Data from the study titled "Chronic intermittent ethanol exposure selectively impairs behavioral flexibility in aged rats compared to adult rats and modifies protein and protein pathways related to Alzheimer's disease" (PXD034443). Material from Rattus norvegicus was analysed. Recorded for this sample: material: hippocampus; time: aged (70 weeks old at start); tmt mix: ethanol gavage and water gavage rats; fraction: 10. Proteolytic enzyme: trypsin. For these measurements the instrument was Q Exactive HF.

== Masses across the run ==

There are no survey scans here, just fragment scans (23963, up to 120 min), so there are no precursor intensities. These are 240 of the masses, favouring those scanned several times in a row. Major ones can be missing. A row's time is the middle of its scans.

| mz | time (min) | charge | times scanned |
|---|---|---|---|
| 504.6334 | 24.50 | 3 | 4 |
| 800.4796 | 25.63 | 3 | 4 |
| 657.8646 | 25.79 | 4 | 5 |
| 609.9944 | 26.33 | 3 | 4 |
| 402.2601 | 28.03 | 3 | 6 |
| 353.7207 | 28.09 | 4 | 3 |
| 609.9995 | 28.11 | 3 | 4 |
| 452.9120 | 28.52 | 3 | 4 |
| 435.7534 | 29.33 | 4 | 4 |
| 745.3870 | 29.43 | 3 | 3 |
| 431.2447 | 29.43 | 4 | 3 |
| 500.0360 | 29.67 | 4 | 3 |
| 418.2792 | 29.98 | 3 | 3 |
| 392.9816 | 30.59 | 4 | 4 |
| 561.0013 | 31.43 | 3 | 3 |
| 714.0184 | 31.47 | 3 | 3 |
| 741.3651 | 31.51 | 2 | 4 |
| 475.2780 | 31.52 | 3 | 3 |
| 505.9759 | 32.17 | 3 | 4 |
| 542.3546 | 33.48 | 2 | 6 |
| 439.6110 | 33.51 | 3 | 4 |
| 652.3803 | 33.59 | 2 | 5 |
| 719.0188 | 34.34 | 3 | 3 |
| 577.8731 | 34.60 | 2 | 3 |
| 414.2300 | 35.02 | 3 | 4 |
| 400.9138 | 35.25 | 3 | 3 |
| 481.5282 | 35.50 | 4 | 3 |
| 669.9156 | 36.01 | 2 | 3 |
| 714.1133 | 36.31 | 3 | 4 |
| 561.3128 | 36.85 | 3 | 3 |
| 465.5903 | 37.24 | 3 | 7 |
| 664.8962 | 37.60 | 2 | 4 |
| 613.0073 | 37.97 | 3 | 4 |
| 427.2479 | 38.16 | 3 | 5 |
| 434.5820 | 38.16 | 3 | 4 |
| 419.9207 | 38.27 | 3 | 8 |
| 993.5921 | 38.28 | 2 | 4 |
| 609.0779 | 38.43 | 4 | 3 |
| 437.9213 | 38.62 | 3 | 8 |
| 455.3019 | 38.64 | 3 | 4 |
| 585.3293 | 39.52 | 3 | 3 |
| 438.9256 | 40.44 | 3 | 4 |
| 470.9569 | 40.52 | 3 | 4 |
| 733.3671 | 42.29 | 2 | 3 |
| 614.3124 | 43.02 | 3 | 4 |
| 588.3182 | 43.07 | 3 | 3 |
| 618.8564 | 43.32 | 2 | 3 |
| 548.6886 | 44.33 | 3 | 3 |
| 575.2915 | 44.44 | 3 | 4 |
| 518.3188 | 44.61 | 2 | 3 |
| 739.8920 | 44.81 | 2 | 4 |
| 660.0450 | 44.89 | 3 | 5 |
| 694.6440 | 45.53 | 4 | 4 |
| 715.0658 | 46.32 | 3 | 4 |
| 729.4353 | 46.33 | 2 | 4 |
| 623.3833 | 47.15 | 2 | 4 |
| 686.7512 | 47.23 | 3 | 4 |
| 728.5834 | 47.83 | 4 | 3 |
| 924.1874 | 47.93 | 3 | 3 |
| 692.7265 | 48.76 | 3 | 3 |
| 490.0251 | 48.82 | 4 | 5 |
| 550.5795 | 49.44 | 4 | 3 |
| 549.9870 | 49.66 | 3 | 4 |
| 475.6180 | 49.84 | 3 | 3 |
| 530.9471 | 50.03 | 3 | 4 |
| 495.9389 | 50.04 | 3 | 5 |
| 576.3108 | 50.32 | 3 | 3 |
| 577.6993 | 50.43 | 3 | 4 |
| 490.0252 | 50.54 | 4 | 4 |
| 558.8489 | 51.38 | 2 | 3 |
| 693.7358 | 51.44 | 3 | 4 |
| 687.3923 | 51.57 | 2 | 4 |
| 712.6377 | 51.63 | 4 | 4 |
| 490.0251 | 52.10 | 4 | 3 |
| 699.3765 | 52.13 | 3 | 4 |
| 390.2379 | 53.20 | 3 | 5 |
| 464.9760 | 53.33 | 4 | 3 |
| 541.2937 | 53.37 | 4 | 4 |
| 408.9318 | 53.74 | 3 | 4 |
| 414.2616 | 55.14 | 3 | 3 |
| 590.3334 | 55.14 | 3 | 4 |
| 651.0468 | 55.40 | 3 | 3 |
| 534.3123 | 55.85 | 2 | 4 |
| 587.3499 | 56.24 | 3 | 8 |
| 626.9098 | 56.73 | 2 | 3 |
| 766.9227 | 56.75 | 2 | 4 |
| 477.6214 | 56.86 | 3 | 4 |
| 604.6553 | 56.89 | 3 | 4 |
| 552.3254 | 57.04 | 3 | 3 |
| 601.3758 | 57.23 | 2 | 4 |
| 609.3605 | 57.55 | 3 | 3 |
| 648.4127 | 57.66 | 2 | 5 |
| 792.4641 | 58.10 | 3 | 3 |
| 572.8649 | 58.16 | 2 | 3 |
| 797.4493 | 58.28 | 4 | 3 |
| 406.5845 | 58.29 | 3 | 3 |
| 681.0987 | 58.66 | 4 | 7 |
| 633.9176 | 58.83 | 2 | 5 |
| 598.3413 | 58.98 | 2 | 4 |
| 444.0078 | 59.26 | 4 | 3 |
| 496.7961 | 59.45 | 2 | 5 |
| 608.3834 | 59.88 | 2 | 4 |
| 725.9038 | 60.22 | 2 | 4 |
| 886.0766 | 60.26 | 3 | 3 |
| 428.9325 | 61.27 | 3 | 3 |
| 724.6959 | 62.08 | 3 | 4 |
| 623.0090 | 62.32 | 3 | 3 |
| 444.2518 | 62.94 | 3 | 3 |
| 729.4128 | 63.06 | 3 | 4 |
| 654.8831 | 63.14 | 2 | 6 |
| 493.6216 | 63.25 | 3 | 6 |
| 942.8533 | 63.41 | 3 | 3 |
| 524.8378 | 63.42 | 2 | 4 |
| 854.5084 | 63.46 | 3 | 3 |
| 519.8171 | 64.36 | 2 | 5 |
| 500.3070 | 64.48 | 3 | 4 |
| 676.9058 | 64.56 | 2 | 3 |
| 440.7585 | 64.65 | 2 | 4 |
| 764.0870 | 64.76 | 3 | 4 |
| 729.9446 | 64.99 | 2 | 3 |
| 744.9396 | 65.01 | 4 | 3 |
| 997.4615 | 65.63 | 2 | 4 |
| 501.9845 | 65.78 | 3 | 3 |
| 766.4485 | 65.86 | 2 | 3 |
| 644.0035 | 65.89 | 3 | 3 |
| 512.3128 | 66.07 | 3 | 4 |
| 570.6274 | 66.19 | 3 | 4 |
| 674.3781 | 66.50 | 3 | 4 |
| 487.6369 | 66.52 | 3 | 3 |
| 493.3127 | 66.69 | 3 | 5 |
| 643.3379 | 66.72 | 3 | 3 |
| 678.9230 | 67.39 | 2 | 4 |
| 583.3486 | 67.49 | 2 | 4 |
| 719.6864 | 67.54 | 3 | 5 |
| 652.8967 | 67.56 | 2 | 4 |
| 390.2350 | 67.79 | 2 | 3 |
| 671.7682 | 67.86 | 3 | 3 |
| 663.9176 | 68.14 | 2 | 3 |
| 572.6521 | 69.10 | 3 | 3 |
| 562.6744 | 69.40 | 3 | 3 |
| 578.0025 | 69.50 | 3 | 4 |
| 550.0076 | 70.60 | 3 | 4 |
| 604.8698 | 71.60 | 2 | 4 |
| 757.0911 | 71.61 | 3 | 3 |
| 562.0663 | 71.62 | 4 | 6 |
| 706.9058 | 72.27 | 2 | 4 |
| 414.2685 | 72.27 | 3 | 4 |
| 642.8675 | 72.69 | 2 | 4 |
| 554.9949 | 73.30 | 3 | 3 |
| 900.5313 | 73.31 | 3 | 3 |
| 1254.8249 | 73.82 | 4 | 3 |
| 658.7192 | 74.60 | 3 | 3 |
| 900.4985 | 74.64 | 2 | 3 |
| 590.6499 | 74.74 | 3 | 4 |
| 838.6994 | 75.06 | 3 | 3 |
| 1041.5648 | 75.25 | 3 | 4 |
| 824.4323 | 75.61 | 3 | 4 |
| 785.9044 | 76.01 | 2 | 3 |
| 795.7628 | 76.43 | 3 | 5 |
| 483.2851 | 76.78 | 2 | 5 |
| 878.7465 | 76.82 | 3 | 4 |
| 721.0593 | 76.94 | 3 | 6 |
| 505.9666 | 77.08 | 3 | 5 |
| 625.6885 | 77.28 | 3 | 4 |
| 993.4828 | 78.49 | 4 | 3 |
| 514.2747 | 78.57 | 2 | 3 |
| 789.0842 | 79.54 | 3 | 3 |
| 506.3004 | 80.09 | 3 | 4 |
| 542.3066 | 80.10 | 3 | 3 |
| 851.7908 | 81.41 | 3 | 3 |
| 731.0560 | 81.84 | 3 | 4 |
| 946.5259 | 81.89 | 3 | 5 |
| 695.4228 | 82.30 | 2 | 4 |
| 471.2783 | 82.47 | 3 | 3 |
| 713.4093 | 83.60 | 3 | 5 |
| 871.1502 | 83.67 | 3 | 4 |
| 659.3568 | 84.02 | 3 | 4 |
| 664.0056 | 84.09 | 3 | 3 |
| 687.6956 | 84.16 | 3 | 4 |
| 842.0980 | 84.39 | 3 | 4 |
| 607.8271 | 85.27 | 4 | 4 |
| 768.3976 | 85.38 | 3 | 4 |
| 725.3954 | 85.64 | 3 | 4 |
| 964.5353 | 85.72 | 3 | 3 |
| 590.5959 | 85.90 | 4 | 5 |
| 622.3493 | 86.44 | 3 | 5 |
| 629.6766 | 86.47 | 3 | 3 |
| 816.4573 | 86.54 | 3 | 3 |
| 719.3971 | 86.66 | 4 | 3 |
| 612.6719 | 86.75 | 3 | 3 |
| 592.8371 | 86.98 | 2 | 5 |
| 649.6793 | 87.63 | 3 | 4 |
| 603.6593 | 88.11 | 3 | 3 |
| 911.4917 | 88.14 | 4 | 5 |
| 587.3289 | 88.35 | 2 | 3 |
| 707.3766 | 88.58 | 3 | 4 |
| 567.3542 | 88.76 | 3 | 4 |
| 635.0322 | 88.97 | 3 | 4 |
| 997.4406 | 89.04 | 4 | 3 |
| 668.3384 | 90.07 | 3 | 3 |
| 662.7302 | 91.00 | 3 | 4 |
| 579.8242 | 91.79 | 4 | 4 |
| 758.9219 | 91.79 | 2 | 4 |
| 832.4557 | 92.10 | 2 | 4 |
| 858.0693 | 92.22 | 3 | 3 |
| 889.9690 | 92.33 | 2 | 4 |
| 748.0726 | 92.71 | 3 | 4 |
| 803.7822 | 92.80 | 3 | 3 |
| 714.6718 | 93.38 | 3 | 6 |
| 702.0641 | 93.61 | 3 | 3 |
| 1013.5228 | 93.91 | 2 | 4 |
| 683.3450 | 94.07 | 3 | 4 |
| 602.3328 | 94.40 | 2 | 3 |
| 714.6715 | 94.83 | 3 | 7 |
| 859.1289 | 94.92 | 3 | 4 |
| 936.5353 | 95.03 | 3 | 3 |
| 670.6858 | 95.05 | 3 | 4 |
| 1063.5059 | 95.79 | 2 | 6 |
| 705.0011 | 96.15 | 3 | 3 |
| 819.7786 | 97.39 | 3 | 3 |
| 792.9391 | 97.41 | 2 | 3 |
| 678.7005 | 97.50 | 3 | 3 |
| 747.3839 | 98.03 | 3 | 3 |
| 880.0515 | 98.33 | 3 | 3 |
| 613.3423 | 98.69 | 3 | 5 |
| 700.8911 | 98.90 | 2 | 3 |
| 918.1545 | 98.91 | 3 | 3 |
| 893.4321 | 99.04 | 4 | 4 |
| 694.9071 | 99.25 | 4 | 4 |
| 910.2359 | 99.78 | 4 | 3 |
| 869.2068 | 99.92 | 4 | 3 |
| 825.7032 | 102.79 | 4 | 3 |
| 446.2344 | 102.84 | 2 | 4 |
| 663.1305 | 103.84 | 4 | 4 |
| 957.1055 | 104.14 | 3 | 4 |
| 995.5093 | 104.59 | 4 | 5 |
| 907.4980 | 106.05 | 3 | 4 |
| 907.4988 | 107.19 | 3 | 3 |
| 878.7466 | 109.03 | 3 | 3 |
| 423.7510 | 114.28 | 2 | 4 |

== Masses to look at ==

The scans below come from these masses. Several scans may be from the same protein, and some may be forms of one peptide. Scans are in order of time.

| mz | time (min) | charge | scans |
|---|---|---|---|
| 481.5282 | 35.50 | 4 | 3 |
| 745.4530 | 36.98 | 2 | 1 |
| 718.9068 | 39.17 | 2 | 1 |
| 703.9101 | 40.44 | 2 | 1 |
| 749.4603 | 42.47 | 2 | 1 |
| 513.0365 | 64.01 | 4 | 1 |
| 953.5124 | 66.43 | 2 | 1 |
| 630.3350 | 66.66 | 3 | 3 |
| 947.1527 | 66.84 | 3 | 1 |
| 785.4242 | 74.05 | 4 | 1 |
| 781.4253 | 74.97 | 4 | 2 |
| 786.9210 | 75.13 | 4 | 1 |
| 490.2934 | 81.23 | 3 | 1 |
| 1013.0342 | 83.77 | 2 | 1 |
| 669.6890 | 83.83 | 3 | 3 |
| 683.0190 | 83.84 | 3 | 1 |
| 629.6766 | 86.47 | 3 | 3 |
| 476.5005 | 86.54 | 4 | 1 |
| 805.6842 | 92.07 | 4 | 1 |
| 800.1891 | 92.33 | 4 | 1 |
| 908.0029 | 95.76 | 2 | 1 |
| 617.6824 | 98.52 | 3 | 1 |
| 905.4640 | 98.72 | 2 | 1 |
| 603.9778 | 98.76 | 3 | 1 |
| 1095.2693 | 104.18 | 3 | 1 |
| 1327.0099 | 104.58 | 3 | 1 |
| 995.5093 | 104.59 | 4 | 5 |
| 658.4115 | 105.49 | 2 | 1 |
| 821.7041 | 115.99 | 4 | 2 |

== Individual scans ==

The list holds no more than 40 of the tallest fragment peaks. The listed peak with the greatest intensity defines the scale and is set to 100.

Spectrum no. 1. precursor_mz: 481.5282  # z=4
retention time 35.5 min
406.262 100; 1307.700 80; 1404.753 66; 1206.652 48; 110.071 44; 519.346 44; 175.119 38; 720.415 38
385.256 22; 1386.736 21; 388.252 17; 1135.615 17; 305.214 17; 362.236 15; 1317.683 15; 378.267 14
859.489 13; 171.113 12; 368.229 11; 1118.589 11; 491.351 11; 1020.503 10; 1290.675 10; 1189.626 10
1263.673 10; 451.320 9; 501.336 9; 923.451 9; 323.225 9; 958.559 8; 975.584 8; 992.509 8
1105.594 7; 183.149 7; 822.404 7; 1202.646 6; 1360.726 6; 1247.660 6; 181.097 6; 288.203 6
Candidates:
1) (tmtpro)-TIPTAC(cam)VRPTHPLR (prob. 99%)
Fragment matches: b1 406.262, y11 1307.700, y12 1404.753, y10 1206.652, immonium H 110.071, b2 519.346, y1 175.119, y6 720.415, y3 385.256, y12-H2O 1386.736, y9 1135.615, cleaved tag 305.214, a1 378.267, y7-NH3 859.489, y3-NH3 368.229, y9-NH3 1118.589, a2 491.351, y11-NH3 1290.675, y10-NH3 1189.626, b2-H2O 501.336, y8-NH3 958.559, y8 975.584, y2 288.203

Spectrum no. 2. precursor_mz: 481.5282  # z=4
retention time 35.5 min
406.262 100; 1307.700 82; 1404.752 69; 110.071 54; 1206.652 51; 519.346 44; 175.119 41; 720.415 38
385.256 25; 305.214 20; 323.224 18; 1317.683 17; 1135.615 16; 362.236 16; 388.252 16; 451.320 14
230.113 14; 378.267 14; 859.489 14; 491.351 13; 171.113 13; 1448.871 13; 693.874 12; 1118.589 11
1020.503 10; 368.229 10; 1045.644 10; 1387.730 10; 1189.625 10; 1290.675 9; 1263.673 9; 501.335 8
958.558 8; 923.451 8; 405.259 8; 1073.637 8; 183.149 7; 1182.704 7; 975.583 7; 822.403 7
The same precursor as scan 1 and at about the same time. Shared peaks include that scan's y1, y3, y6, y8, y9, y10, y11 and y12.
Candidates:
1) (tmtpro)-TIPTAC(cam)VRPTHPLR (prob. 99%)
Fragment matches: b1 406.262, y11 1307.700, y12 1404.752, immonium H 110.071, y10 1206.652, b2 519.346, y1 175.119, y6 720.415, y3 385.256, cleaved tag 305.214, y9 1135.615, a1 378.267, y7-NH3 859.489, a2 491.351, y12-H2O++ 693.874, y9-NH3 1118.589, y3-NH3 368.229, y12-NH3 1387.730, y10-NH3 1189.625, y11-NH3 1290.675, b2-H2O 501.335, y8-NH3 958.558, y8 975.583

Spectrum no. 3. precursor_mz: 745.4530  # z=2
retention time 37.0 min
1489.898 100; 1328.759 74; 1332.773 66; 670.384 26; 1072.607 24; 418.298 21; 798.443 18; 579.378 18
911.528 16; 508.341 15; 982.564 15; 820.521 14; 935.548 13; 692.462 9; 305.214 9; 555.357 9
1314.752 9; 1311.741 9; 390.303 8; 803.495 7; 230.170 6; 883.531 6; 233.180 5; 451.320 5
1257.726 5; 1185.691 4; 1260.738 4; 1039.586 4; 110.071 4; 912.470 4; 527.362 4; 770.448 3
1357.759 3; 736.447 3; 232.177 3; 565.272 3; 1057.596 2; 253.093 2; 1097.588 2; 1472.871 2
Candidates:
1) (tmtpro)-LHDQLAGK(tmtpro) (prob. 99%)
Fragment matches: prec 1489.898, b3 670.384, y7 1072.607, b1 418.298, b4 798.443, y3 579.378, b5 911.528, y2 508.341, b6 982.564, y5 820.521, y6 935.548, y4 692.462, cleaved tag 305.214, b2 555.357, a1 390.303, y5-NH3 803.495, a5 883.531, y1 451.320, b7 1039.586, immonium H 110.071, a2 527.362, a4 770.448, prec-H2O++ 736.447, HD internal 253.093

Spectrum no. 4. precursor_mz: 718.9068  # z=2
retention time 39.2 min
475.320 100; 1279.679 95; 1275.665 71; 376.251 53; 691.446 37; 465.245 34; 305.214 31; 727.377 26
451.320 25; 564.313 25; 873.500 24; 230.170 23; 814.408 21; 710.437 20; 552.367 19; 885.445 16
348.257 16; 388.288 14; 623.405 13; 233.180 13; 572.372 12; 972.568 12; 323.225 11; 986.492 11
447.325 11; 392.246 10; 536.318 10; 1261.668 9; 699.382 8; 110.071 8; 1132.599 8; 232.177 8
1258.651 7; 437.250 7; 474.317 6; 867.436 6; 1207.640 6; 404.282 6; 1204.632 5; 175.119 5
Candidates:
1) (tmtpro)-C(cam)VYSATK(tmtpro) (prob. 99%)
Fragment matches: b1 465.245, cleaved tag 305.214, b3 727.377, y1 451.320, b2 564.313, y5 873.500, b4 814.408, y4 710.437, y2 552.367, b5 885.445, y3 623.405, y6 972.568, b6 986.492, a2 536.318, a3 699.382, y5++ 437.250, b5-H2O 867.436

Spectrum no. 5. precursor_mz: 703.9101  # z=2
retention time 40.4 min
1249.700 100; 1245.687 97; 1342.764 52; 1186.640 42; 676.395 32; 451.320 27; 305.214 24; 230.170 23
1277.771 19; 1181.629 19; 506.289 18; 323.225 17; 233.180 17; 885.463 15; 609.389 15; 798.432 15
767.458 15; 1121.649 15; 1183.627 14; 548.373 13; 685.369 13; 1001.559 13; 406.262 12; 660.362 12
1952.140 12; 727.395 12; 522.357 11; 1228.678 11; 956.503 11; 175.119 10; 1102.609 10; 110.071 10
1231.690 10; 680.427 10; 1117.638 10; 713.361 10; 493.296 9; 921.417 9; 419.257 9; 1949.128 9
Candidates:
1) (tmtpro)-TSFSASAK(tmtpro) (prob. 99%)
Fragment matches: y1 451.320, cleaved tag 305.214, b6 885.463, y3 609.389, b5 798.432, y5 767.458, y7 1001.559, b1 406.262, b4 727.395, y2 522.357, b7 956.503, y4 680.427, b2 493.296

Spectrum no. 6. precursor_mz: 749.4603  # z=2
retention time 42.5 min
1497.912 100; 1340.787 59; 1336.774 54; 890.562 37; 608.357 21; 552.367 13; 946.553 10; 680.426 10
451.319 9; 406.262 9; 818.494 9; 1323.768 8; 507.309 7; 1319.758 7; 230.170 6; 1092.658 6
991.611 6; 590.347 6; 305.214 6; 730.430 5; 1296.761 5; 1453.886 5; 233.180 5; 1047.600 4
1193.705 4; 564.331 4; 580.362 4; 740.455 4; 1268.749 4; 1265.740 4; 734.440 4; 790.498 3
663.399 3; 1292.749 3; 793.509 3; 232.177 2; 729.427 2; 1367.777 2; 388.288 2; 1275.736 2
Candidates:
1) (tmtpro)-TTTPLQTK(tmtpro) (prob. 99%)
Fragment matches: prec 1497.912, y5 890.562, b3 608.357, y2 552.367, b6 946.553, y3 680.426, y1 451.319, b1 406.262, b5 818.494, b2 507.309, y7 1092.658, y6 991.611, b3-H2O 590.347, cleaved tag 305.214, b7 1047.600, a3 580.362, prec-H2O++ 740.455, a5 790.498, y3-NH3 663.399, y4 793.509

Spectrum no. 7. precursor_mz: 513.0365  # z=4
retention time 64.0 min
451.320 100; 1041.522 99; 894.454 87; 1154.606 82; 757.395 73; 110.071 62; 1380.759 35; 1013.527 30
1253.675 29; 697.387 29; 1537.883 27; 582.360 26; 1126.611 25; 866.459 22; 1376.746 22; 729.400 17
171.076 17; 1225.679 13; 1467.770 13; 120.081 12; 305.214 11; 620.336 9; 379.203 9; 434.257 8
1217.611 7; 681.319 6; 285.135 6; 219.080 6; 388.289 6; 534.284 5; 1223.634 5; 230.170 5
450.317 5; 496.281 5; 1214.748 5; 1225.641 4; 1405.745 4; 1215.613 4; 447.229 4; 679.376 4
Candidates:
1) (tmtpro)-EWHHFLVVN(deam)MK(tmtpro) (prob. 99%)
Fragment matches: y1 451.320, b5 1041.522, b4 894.454, b6 1154.606, b3 757.395, immonium H 110.071, a5 1013.527, b7 1253.675, y3 697.387, y2 582.360, a6 1126.611, a4 866.459, a3 729.400, a7 1225.679, b9 1467.770, immonium F 120.081, cleaved tag 305.214, b2 620.336, b3++ 379.203, b1 434.257, HF internal 285.135, y3-H2O 679.376

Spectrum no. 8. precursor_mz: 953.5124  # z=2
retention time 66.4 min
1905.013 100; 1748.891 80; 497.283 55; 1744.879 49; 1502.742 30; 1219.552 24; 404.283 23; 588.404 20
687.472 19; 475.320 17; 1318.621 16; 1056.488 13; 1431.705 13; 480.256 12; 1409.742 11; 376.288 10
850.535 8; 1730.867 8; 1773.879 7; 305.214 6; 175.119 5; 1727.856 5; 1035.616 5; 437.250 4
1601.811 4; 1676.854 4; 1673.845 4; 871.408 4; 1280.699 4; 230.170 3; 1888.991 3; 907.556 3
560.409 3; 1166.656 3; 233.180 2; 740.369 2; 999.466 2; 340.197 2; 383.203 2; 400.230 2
Candidates:
1) (tmtpro)-VALVYGQMNEPPGAR (prob. 99%)
Fragment matches: y5 497.283, y14 1502.742, y11 1219.552, b1 404.283, b3 588.404, b4 687.472, b2 475.320, y12 1318.621, y10 1056.488, y13 1431.705, y5-NH3 480.256, b10 1409.742, a1 376.288, b5 850.535, cleaved tag 305.214, y1 175.119, b7 1035.616, y8 871.408, b9 1280.699, b6 907.556, a3 560.409, b8 1166.656, y7 740.369, y9 999.466, y4-NH3 383.203, y4 400.230

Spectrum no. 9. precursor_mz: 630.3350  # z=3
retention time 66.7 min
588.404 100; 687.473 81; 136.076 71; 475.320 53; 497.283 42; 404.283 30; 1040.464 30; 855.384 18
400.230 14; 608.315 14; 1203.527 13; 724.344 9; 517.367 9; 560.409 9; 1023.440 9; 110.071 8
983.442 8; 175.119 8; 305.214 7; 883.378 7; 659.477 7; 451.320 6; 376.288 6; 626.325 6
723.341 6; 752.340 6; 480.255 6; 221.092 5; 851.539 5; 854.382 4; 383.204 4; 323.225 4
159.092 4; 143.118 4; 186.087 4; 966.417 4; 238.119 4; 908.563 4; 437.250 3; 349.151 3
Relative to scan 8, the neutral mass is about 17.03 Da lighter. The peaks in common include that scan's b1, b2, b3, b4, y1, y4 and y5. Shifted by that mass: that scan's y7 to 723.341, y8 to 854.382.
Candidates:
1) (tmtpro)-VALVYGQMN(-nh3)EPPGAR (prob. 65%)
2) (tmtpro)-VALVYGQ(-nh3)MNEPPGAR (prob. 5%)
3) none of these (prob. 30%)
Fragment matches (top candidate): b3 588.404, b4 687.473, immonium Y 136.076, b2 475.320, y5 497.283, b1 404.283, y4 400.230, y6-H2O 608.315, a3 560.409, y1 175.119, cleaved tag 305.214, a4 659.477, a1 376.288, y6 626.325, y7 723.341, y5-NH3 480.255, YG internal 221.092, y8 854.382, y4-NH3 383.204, GQ internal 186.087, YGQ internal 349.151

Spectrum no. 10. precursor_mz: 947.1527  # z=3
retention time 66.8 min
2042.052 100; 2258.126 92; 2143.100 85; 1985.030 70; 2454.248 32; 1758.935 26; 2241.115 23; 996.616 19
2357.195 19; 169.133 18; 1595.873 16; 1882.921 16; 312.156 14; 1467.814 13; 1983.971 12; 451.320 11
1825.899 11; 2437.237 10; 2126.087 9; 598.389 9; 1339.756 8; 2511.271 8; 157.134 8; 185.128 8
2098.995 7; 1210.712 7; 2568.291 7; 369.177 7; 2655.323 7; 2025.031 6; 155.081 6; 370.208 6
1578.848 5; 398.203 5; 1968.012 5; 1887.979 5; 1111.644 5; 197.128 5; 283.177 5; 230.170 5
Candidates:
1) LASGGPVDTGPEYQQEVDRELFK(tmtpro) (prob. 99%)
Fragment matches: y14 2042.052, y16 2258.126, y15 2143.100, y13 1985.030, y18 2454.248, y11 1758.935, y16-NH3 2241.115, y5 996.616, y17 2357.195, PV-CO internal 169.133, y10 1595.873, PVD internal 312.156, y9 1467.814, y1 451.320, y18-NH3 2437.237, y15-NH3 2126.087, y2 598.389, y8 1339.756, y19 2511.271, a2 157.134, b2 185.128, y7 1210.712, y20 2568.291, GPVD internal 369.177, y21 2655.323, y14-NH3 2025.031, GP internal 155.081, y10-NH3 1578.848, y13-NH3 1968.012, y12 1887.979, y6 1111.644, PV internal 197.128

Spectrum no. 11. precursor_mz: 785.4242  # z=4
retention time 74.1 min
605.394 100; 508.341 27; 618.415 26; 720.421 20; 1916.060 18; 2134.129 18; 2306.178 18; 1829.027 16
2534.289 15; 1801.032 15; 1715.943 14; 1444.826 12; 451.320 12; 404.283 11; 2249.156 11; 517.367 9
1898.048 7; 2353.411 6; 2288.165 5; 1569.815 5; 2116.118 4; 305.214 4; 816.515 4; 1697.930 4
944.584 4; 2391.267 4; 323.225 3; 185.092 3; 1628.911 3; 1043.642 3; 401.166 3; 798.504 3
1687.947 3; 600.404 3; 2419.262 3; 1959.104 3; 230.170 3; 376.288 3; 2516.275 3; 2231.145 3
Candidates:
1) (tmtpro)-VLTPTQVMNRPSSISW(diox)DGLDPGK(tmtpro) (prob. 85%)
2) none of these (prob. 15%)
Fragment matches: y3 605.394, y2 508.341, b3 618.415, y4 720.421, b15 1916.060, b16 2134.129, b18 2306.178, b14 1829.027, b20 2534.289, a14 1801.032, b13 1715.943, b10 1444.826, y1 451.320, b1 404.283, b17 2249.156, b2 517.367, b15-H2O 1898.048, b18-H2O 2288.165, b16-H2O 2116.118, cleaved tag 305.214, b5 816.515, b13-H2O 1697.930, a19 2391.267, PS internal 185.092, b12 1628.911, b7 1043.642, DGLD internal 401.166, b5-H2O 798.504, a13 1687.947, b3-H2O 600.404, b19 2419.262, a1 376.288, b20-H2O 2516.275, b17-H2O 2231.145

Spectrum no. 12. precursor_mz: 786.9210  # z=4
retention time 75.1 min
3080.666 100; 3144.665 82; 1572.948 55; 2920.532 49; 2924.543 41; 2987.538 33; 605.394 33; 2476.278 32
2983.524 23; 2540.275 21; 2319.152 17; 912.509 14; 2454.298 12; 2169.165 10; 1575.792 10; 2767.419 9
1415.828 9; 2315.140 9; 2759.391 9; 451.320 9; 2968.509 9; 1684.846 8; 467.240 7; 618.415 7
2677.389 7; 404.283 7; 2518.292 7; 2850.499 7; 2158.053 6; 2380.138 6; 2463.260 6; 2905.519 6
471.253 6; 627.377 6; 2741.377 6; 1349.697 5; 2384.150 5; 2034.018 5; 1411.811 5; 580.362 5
Candidates:
1) (tmtpro)-VLTPTQVM(ox)NRPSSISWDGLDPGK(tmtpro) with a sodium ion in place of a proton (+21.982 Da) (unlocalised) (prob. 30%)
2) none of these (prob. 70%)
Fragment matches: prec 3144.665, y3 605.394, b20-CH4SO 2476.278, b20 2540.275, y1 451.320, y13 1684.846, b3 618.415, y22-CH4SO 2677.389, b1 404.283, y20-CH4SO 2463.260, y22 2741.377

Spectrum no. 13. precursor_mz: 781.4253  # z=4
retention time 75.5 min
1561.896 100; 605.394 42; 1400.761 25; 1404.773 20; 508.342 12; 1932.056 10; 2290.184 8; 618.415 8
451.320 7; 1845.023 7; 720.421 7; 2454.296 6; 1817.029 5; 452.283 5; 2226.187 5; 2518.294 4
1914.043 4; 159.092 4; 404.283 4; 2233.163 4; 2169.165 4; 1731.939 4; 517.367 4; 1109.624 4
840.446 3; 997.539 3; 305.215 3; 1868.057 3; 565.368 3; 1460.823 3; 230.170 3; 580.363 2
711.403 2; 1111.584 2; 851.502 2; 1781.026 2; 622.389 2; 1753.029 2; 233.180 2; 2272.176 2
Against scan 11, the neutral mass is about 16.00 Da lighter. Recurring here: scan 11's b1, b2, b3, y1, y2, y3 and y4. Moved by the same mass: scan 11's b17 to 2233.163, b18 to 2290.184, b20 to 2518.294.
Candidates:
1) (tmtpro)-VLTPTQVM(ox)NRPSSISWDGLDPGK(tmtpro) (prob. 99%)
Fragment matches: y3 605.394, y2 508.342, b15 1932.056, b18 2290.184, b3 618.415, y1 451.320, b14 1845.023, y4 720.421, b20-CH4SO 2454.296, a14 1817.029, b18-CH4SO 2226.187, b20 2518.294, b15-H2O 1914.043, immonium W 159.092, b1 404.283, b17 2233.163, b17-CH4SO 2169.165, b13 1731.939, b2 517.367, cleaved tag 305.215, b15-CH4SO 1868.057, b10 1460.823, b14-CH4SO 1781.026, b18-H2O 2272.176

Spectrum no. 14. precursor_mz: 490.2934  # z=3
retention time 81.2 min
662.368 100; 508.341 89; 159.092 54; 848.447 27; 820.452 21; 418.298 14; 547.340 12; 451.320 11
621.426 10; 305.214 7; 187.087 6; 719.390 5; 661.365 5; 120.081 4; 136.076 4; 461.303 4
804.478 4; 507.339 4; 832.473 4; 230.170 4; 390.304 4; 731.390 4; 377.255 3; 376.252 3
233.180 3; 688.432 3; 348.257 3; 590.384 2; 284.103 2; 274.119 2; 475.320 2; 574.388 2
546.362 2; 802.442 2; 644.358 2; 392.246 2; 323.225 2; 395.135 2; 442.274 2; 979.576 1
Candidates:
1) (tmtpro)-LEDWLGK(tmtpro) (prob. 99%)
Fragment matches: b3 662.368, y2 508.341, immonium W 159.092, b4 848.447, a4 820.452, b1 418.298, b2 547.340, y1 451.320, y3 621.426, cleaved tag 305.214, a1 390.304, b3-H2O 644.358

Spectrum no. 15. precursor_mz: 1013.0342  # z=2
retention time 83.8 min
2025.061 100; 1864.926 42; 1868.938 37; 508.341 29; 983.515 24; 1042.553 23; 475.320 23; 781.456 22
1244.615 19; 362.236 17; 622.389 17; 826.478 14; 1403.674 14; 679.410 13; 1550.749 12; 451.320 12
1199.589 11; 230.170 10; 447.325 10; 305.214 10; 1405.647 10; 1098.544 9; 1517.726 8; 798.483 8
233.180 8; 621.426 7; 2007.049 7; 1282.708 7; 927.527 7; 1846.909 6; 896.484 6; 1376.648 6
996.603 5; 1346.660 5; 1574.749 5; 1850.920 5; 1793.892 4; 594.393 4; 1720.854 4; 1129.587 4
Candidates:
1) (tmtpro)-GIFGFTDSDC(cam)IGK(tmtpro) (prob. 99%)
Fragment matches: prec 2025.061, y2 508.341, y6 983.515, b7 1042.553, b2 475.320, y4 781.456, b9 1244.615, b1 362.236, b3 622.389, b5 826.478, y10 1403.674, b4 679.410, y11 1550.749, y1 451.320, y8 1199.589, a2 447.325, cleaved tag 305.214, y7 1098.544, b11 1517.726, a5 798.483, y3 621.426, b6 927.527, y5 896.484, y9 1346.660, b12 1574.749, a3 594.393, b8 1129.587

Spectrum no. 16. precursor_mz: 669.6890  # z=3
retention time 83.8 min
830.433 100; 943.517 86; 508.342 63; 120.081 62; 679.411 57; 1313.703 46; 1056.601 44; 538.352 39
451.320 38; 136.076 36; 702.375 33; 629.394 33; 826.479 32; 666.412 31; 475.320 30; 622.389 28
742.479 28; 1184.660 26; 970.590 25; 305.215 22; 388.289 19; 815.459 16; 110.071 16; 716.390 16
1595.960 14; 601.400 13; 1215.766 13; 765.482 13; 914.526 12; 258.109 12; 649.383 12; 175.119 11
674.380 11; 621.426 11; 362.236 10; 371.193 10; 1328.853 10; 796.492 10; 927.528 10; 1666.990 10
Candidates:
1) (tmtpro)-GIFGFTDS(-h2o)DC(cam)IGK(tmtpro) (prob. 40%)
2) (tmtpro)-GIFGFTDSD(-h2o)C(cam)IGK(tmtpro) (prob. 25%)
3) (tmtpro)-GIFGFTD(-h2o)SDC(cam)IGK(tmtpro) (prob. 25%)
4) none of these (prob. 10%)
Fragment matches (top candidate): y2 508.342, immonium F 120.081, b4 679.411, y1 451.320, b5 826.479, b2 475.320, b3 622.389, cleaved tag 305.215, y3 621.426, b1 362.236, b6 927.528

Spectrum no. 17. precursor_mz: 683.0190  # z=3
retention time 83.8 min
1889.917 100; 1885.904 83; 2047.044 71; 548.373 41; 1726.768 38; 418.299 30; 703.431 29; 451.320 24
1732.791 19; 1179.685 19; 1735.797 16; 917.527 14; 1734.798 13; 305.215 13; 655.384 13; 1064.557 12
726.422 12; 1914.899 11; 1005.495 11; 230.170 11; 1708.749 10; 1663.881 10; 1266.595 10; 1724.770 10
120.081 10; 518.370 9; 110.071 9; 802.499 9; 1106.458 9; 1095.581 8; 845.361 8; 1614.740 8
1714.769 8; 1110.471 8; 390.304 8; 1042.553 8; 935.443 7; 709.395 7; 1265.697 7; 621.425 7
Candidates:
1) (tmtpro)-GIFGFTDSDC(cam)IGK(tmtpro) with a sodium ion in place of a proton (+21.982 Da) (unlocalised) (prob. 40%)
2) none of these (prob. 60%)
Fragment matches: prec 2047.044, y1 451.320, cleaved tag 305.215, y6 1005.495, b9 1266.595, immonium F 120.081, b7 1042.553, y3 621.425

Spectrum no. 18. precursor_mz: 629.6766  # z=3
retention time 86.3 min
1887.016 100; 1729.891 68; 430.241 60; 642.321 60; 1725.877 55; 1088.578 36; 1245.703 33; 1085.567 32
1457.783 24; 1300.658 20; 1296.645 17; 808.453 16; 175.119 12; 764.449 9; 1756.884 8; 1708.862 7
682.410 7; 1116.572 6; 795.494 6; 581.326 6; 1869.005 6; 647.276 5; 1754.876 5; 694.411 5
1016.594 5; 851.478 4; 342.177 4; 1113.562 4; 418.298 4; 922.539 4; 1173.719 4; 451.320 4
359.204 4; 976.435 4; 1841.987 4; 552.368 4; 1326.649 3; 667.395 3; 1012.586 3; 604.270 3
Candidates: no reliable match

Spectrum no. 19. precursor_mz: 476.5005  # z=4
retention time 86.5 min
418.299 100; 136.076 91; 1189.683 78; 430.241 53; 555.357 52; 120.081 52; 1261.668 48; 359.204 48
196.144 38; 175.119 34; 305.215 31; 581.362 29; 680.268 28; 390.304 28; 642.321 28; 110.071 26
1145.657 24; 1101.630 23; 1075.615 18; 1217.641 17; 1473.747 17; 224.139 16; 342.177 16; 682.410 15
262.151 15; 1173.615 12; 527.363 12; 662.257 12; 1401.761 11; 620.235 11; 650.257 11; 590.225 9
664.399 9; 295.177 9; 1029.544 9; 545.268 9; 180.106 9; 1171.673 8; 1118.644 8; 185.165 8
Candidates:
1) (tmtpro)-LYTLVLTDPDAPSR and a calcium ion in place of two protons (+37.947 Da), position not fixed by the fragments (prob. 90%)
Fragment matches: b1 418.299, immonium Y 136.076, y4 430.241, b8 1261.668, y3 359.204, y1 175.119, cleaved tag 305.215, b2 581.362, a1 390.304, y6 642.321, b10 1473.747, y3-NH3 342.177, b3 682.410, y2 262.151, b3-H2O 664.399, y5 545.268, y3++ 180.106

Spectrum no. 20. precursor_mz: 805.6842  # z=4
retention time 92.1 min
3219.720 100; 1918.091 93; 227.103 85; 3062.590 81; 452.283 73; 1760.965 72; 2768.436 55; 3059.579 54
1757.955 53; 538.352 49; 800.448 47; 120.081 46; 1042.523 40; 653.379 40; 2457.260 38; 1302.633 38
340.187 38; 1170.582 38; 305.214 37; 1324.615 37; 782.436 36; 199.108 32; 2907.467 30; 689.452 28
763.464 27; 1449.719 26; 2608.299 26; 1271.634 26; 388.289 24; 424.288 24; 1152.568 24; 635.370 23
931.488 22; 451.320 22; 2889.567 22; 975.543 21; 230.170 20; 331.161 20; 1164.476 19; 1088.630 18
Candidates:
1) (tmtpro)-FPTFNFEDPK(tmtpro)FEVLDK(tmtpro)PQS with a sodium ion in place of a proton (+21.982 Da); the site is not settled (prob. 40%)
2) none of these (prob. 60%)
Fragment matches: prec 3219.720, y11 1918.091, b1 452.283, y18 2768.436, immonium F 120.081, b15 2457.260, b8 1302.633, b7-NH3 1170.582, cleaved tag 305.214, y4 763.464, a1 424.288, b16 2889.567, y3 331.161

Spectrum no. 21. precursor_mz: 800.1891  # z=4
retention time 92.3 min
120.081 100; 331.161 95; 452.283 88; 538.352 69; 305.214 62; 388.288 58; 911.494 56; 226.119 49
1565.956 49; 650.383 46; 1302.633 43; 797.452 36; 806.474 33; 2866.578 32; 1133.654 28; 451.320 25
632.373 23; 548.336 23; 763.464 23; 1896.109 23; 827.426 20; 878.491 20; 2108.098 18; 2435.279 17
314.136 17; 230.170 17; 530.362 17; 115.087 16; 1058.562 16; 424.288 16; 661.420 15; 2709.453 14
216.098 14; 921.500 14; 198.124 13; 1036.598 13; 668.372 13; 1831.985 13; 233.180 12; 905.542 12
Candidates:
1) (tmtpro)-FPTFNFEDPK(tmtpro)FEVLDK(tmtpro)PQS (prob. 99%)
Fragment matches: immonium F 120.081, y3 331.161, b1 452.283, cleaved tag 305.214, b5 911.494, PQ internal 226.119, b3 650.383, b8 1302.633, b4 797.452, PK(tmtpro)FE internal 806.474, b3-H2O 632.373, DK(tmtpro) internal 548.336, y4 763.464, y11 1896.109, y5 878.491, b12 2108.098, b15 2435.279, y3-NH3 314.136, PK(tmtpro) internal 530.362, b6 1058.562, a1 424.288, LDK(tmtpro) internal 661.420, y2-H2O 216.098, PQ-CO internal 198.124, b10 1831.985, PK(tmtpro)FEV internal 905.542

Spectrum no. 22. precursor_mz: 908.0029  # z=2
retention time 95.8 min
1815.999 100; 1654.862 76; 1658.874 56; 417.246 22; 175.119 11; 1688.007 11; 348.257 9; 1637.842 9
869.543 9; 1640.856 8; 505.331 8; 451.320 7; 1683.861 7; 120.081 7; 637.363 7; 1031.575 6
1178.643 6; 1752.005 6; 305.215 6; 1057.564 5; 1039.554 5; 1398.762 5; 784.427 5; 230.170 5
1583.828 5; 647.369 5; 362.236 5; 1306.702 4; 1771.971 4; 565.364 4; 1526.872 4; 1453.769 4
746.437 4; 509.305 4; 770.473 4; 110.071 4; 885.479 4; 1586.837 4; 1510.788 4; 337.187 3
Candidates:
1) (tmtpro)-GFQFTATLLDLER (prob. 99%)
Fragment matches: y3 417.246, y1 175.119, immonium F 120.081, b3 637.363, y9 1031.575, y10 1178.643, cleaved tag 305.215, b7 1057.564, b7-H2O 1039.554, b10 1398.762, b4 784.427, b1 362.236, y11 1306.702, y12 1453.769, b2 509.305, b5 885.479

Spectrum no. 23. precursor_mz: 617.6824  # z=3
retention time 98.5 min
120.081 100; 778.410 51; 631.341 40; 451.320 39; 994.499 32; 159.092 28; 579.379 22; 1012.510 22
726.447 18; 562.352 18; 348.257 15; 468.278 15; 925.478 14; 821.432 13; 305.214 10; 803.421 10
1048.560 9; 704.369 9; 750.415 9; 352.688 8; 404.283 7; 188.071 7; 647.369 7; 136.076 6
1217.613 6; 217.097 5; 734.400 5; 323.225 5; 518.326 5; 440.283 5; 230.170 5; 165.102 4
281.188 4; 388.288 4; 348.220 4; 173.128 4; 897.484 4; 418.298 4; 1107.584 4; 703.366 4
Candidates:
1) (tmtpro)-YYFFSLFQK(tmtpro) (prob. 99%)
Fragment matches: immonium F 120.081, b3 778.410, b2 631.341, y1 451.320, b5-H2O 994.499, y2 579.379, b5 1012.510, y3 726.447, y2-NH3 562.352, b1 468.278, b4 925.478, cleaved tag 305.214, a3 750.415, immonium Y 136.076, a1 440.283, a4 897.484, b6-H2O 1107.584

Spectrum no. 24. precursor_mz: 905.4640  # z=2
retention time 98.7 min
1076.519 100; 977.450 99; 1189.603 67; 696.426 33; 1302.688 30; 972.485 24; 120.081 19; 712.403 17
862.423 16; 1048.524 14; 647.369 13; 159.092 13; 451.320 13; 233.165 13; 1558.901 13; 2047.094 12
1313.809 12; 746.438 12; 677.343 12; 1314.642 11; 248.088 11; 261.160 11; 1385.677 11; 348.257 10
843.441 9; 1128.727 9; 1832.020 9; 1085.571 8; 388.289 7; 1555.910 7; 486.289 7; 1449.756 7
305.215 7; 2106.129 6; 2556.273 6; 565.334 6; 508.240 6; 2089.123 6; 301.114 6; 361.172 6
Candidates:
1) (tmtpro)-DQEGQDVLLFIDN (prob. 99%)
Fragment matches: b7 1076.519, b6 977.450, b8 1189.603, b9 1302.688, immonium F 120.081, b5 862.423, a7 1048.524, LF-CO internal 233.165, b3 677.343, y2 248.088, LF internal 261.160, b10 1449.756, cleaved tag 305.215, y4 508.240, GQD internal 301.114, y3 361.172

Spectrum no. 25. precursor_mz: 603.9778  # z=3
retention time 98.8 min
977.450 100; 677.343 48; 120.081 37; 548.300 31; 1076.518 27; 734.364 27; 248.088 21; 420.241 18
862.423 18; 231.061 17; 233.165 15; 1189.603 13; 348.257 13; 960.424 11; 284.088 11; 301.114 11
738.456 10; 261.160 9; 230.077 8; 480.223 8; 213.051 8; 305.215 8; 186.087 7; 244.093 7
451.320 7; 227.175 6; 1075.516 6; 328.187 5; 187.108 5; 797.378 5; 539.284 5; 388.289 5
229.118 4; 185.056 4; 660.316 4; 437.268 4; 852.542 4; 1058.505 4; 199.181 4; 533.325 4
The same neutral mass as scan 24, in a different charge state and at about the same time. Recurring here: that scan's b3, b5, b6, b7, b8 and y2.
Candidates:
1) (tmtpro)-DQEGQDVLLFIDN (prob. 99%)
Fragment matches: b6 977.450, b3 677.343, immonium F 120.081, b2 548.300, b7 1076.518, b4 734.364, y2 248.088, b1 420.241, b5 862.423, y2-NH3 231.061, LF-CO internal 233.165, b8 1189.603, b6-NH3 960.424, GQD internal 301.114, LF internal 261.160, y2-H2O 230.077, cleaved tag 305.215, GQ internal 186.087, QD internal 244.093, LL internal 227.175, DVL internal 328.187, ID internal 229.118, b3-NH3 660.316, b7-H2O 1058.505, LL-CO internal 199.181

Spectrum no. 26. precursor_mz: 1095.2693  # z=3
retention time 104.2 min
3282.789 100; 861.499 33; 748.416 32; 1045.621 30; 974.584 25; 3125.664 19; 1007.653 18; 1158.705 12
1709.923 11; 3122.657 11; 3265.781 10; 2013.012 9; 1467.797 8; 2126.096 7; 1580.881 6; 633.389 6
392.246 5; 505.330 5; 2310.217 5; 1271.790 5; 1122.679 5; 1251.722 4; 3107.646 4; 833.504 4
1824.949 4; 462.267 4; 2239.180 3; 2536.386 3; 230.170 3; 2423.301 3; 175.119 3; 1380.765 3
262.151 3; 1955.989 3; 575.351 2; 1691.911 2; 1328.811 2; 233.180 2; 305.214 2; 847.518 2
Candidates:
1) (tmtpro)-SLQDIIAILGMDELSEEDK(tmtpro)LTVSR (prob. 99%)
Fragment matches: b5 861.499, b4 748.416, b7 1045.621, b6 974.584, y6 1007.653, b8 1158.705, y12 1709.923, y15 2013.012, y10 1467.797, y16 2126.096, y11 1580.881, b3 633.389, b1 392.246, b2 505.330, y18 2310.217, b9 1271.790, y7 1122.679, y8 1251.722, a5 833.504, y13 1824.949, y4 462.267, y17 2239.180, y20 2536.386, y19 2423.301, y1 175.119, y9 1380.765, y2 262.151, y14 1955.989, y5 575.351, y12-H2O 1691.911, b10 1328.811, cleaved tag 305.214

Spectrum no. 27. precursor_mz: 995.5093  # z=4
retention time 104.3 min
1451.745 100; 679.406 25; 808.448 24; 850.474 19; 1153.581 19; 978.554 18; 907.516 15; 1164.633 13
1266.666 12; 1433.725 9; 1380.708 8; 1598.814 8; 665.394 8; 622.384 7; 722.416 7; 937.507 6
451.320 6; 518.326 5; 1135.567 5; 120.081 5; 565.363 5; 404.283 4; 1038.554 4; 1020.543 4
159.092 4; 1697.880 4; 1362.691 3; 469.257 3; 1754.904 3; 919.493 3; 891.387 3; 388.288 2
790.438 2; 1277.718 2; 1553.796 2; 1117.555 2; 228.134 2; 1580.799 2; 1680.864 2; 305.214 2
Candidates:
1) (tmtpro)-VNFGQSTDLNAFVGAVSMTAADSNLWAVEGGNK(tmtpro) (prob. 99%)
Fragment matches: b11 1451.745, y4 679.406, y5 808.448, b5 850.474, b8 1153.581, y7 978.554, y6 907.516, y8 1164.633, b9 1266.666, b11-H2O 1433.725, b10 1380.708, b12 1598.814, b3 665.394, y3 622.384, b4 722.416, b6 937.507, y1 451.320, b2 518.326, b8-H2O 1135.567, immonium F 120.081, y2 565.363, b1 404.283, b7 1038.554, b7-H2O 1020.543, immonium W 159.092, b13 1697.880, b10-H2O 1362.691, b14 1754.904, b6-H2O 919.493, y5-H2O 790.438, y9 1277.718, LN internal 228.134, b12-H2O 1580.799, b13-NH3 1680.864, cleaved tag 305.214

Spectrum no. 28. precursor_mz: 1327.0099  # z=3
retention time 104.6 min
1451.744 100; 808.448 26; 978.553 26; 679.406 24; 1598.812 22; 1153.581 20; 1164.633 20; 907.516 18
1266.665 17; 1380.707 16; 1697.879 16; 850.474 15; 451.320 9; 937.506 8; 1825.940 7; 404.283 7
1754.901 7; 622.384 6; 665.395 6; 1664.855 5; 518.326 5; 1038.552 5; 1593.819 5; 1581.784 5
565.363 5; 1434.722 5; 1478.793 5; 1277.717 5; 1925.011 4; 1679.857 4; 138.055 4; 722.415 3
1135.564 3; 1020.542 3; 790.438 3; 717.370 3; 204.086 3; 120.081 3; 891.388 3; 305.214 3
The same neutral mass as scan 27, in a different charge state and at about the same time. Shared peaks include that scan's y2, y3, y4, y5, y6, y7, y8 and y9.
Candidates:
1) (tmtpro)-VNFGQSTDLNAFVGAVSMTAADSNLWAVEGGNK(tmtpro) (prob. 99%)
Fragment matches: b11 1451.744, y5 808.448, y7 978.553, y4 679.406, b12 1598.812, b8 1153.581, y8 1164.633, y6 907.516, b9 1266.665, b10 1380.707, b13 1697.879, b5 850.474, y1 451.320, b6 937.506, b15 1825.940, b1 404.283, b14 1754.901, y3 622.384, b3 665.395, y13 1664.855, b2 518.326, b7 1038.552, y12 1593.819, b12-NH3 1581.784, y2 565.363, b11-NH3 1434.722, y11 1478.793, y9 1277.717, b16 1925.011, b13-H2O 1679.857, b4 722.415, b8-H2O 1135.564, b7-H2O 1020.542, y5-H2O 790.438, immonium F 120.081, cleaved tag 305.214

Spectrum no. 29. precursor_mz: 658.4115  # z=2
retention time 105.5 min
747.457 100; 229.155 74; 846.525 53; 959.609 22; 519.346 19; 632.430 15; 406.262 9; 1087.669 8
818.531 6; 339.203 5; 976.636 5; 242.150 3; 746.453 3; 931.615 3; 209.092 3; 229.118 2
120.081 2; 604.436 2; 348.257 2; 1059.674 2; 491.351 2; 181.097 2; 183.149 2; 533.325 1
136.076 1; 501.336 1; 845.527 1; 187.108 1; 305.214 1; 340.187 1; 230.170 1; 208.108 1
Candidates:
1) (tmtpro)-TLIDVLQPL (prob. 99%)
Fragment matches: b4 747.457, y2 229.155, b5 846.525, b6 959.609, b2 519.346, b3 632.430, b1 406.262, b7 1087.669, a5 818.531, y3-H2O 339.203, LQ internal 242.150, a6 931.615, ID internal 229.118, a3 604.436, a7 1059.674, a2 491.351, b2-H2O 501.336, cleaved tag 305.214, y3-NH3 340.187

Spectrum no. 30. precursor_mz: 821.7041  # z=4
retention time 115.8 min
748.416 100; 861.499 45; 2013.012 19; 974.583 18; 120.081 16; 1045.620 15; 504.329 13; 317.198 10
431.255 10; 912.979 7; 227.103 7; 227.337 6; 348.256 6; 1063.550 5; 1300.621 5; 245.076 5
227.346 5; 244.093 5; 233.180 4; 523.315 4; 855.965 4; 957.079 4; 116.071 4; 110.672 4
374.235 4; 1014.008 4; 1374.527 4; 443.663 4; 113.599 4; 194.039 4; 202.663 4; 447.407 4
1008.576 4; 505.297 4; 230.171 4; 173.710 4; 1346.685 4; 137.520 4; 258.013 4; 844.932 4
Same neutral mass as scan 26, at another charge, but 12 min later. The peaks in common include scan 26's b4, b5, b6, b7 and y15.
Candidates:
1) (tmtpro)-SLQDIIAILGMDELSEEDK(tmtpro)LTVSR (prob. 90%)
Fragment matches: b4 748.416, b5 861.499, y15 2013.012, b6 974.583, b7 1045.620, y6++ 504.329, y13++ 912.979, y16++ 1063.550, DE internal 245.076, QD internal 244.093

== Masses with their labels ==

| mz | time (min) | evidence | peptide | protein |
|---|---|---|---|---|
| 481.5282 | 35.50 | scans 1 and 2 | (tmtpro)-TIPTAC(cam)VRPTHPLR | Dcc |
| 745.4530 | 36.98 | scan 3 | (tmtpro)-LHDQLAGK(tmtpro) | Pebp1 |
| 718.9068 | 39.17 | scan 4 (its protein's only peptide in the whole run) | (tmtpro)-C(cam)VYSATK(tmtpro) | Bdh2 (rests on one peptide) |
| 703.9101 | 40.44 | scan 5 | (tmtpro)-TSFSASAK(tmtpro) | Dcc |
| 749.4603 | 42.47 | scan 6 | (tmtpro)-TTTPLQTK(tmtpro) | Mars1 |
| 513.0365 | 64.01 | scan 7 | (tmtpro)-EWHHFLVVN(deam)MK(tmtpro) | Pebp1 |
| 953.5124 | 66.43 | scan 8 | (tmtpro)-VALVYGQMNEPPGAR | Atp5f1b |
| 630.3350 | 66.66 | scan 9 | (tmtpro)-VALVYGQMN(-nh3)EPPGAR (uncertain) | Atp5f1b, if the peptide is right |
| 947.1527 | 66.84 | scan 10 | LASGGPVDTGPEYQQEVDRELFK(tmtpro) | Atp5pf |
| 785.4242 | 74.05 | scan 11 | (tmtpro)-VLTPTQVMNRPSSISW(diox)DGLDPGK(tmtpro) | Pebp1 |
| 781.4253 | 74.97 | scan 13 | (tmtpro)-VLTPTQVM(ox)NRPSSISWDGLDPGK(tmtpro) | Pebp1 |
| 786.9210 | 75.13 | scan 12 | (tmtpro)-VLTPTQVM(ox)NRPSSISWDGLDPGK(tmtpro) and a sodium ion in place of a proton (+21.982 Da), position not fixed by the fragments (only a guess) | Pebp1, if the peptide is right |
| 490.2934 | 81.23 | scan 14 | (tmtpro)-LEDWLGK(tmtpro) | Mars1 |
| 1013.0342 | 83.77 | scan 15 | (tmtpro)-GIFGFTDSDC(cam)IGK(tmtpro) | Wars1 |
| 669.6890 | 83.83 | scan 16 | (tmtpro)-GIFGFTDS(-h2o)DC(cam)IGK(tmtpro) (site uncertain) | Wars1 |
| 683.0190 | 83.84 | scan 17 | (tmtpro)-GIFGFTDSDC(cam)IGK(tmtpro) plus a sodium ion in place of a proton (+21.982 Da), site not determined (only a guess) | Wars1, if the peptide is right |
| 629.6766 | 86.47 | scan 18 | unknown | - |
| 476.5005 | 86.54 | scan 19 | (tmtpro)-LYTLVLTDPDAPSR with a calcium ion in place of two protons (+37.947 Da) (unlocalised) | Pebp1 |
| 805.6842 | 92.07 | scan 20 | (tmtpro)-FPTFNFEDPK(tmtpro)FEVLDK(tmtpro)PQS + a sodium ion in place of a proton (+21.982 Da) (site open) (only a guess) | Atp5pf, if the peptide is right |
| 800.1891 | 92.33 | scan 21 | (tmtpro)-FPTFNFEDPK(tmtpro)FEVLDK(tmtpro)PQS | Atp5pf |
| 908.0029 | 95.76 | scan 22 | (tmtpro)-GFQFTATLLDLER | Mycbp2 |
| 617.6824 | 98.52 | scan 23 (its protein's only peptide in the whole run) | (tmtpro)-YYFFSLFQK(tmtpro) | Paqr8 (rests on one peptide) |
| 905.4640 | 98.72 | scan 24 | (tmtpro)-DQEGQDVLLFIDN | Atp5f1b |
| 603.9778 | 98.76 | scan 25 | (tmtpro)-DQEGQDVLLFIDN | Atp5f1b |
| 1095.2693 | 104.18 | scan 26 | (tmtpro)-SLQDIIAILGMDELSEEDK(tmtpro)LTVSR | Atp5f1b |
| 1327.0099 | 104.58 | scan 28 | (tmtpro)-VNFGQSTDLNAFVGAVSMTAADSNLWAVEGGNK(tmtpro) | Pcyox1 |
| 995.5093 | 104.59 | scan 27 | (tmtpro)-VNFGQSTDLNAFVGAVSMTAADSNLWAVEGGNK(tmtpro) | Pcyox1 |
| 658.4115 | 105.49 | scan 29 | (tmtpro)-TLIDVLQPL | Wars1 |
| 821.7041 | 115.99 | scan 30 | (tmtpro)-SLQDIIAILGMDELSEEDK(tmtpro)LTVSR | Atp5f1b |

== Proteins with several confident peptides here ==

- Scans 1, 2 and 5: 2 peptides of Netrin receptor DCC (Dcc, Q63155). These scans cover residues 887-894 and 1328-1341 of its 1445 residues.
- Scans 3, 7, 11, 13 and 19: 4 peptides of Phosphatidylethanolamine-binding protein 1 (Pebp1, P31044). These scans cover residues 40-76, 83-93 and 180-187 of its 187 residues. Scan 12 may belong here too.
- Scans 6 and 14: 2 peptides of Methionine--tRNA ligase, cytoplasmic (Mars1, D3Z941). These scans cover residues 359-366 and 463-469 of its 979 residues.
- Scans 8, 24, 25, 26 and 30: 3 peptides of ATP synthase F(1) complex catalytic subunit beta, mitochondrial (Atp5f1b, P10719). These scans cover residues 265-279, 295-307 and 433-456 of its 529 residues. Scan 9 may belong here too.
- Scans 10 and 21: 2 peptides of ATP synthase peripheral stalk subunit F6, mitochondrial (Atp5pf, P21571). These scans cover residues 55-77 and 90-108 of its 108 residues. Scan 20 may belong here too.
- Scans 15, 16 and 29: 2 peptides of Tryptophan--tRNA ligase, cytoplasmic (Wars1, Q6P7B0). These scans cover residues 269-281 and 437-445 of its 481 residues. Scan 17 may belong here too.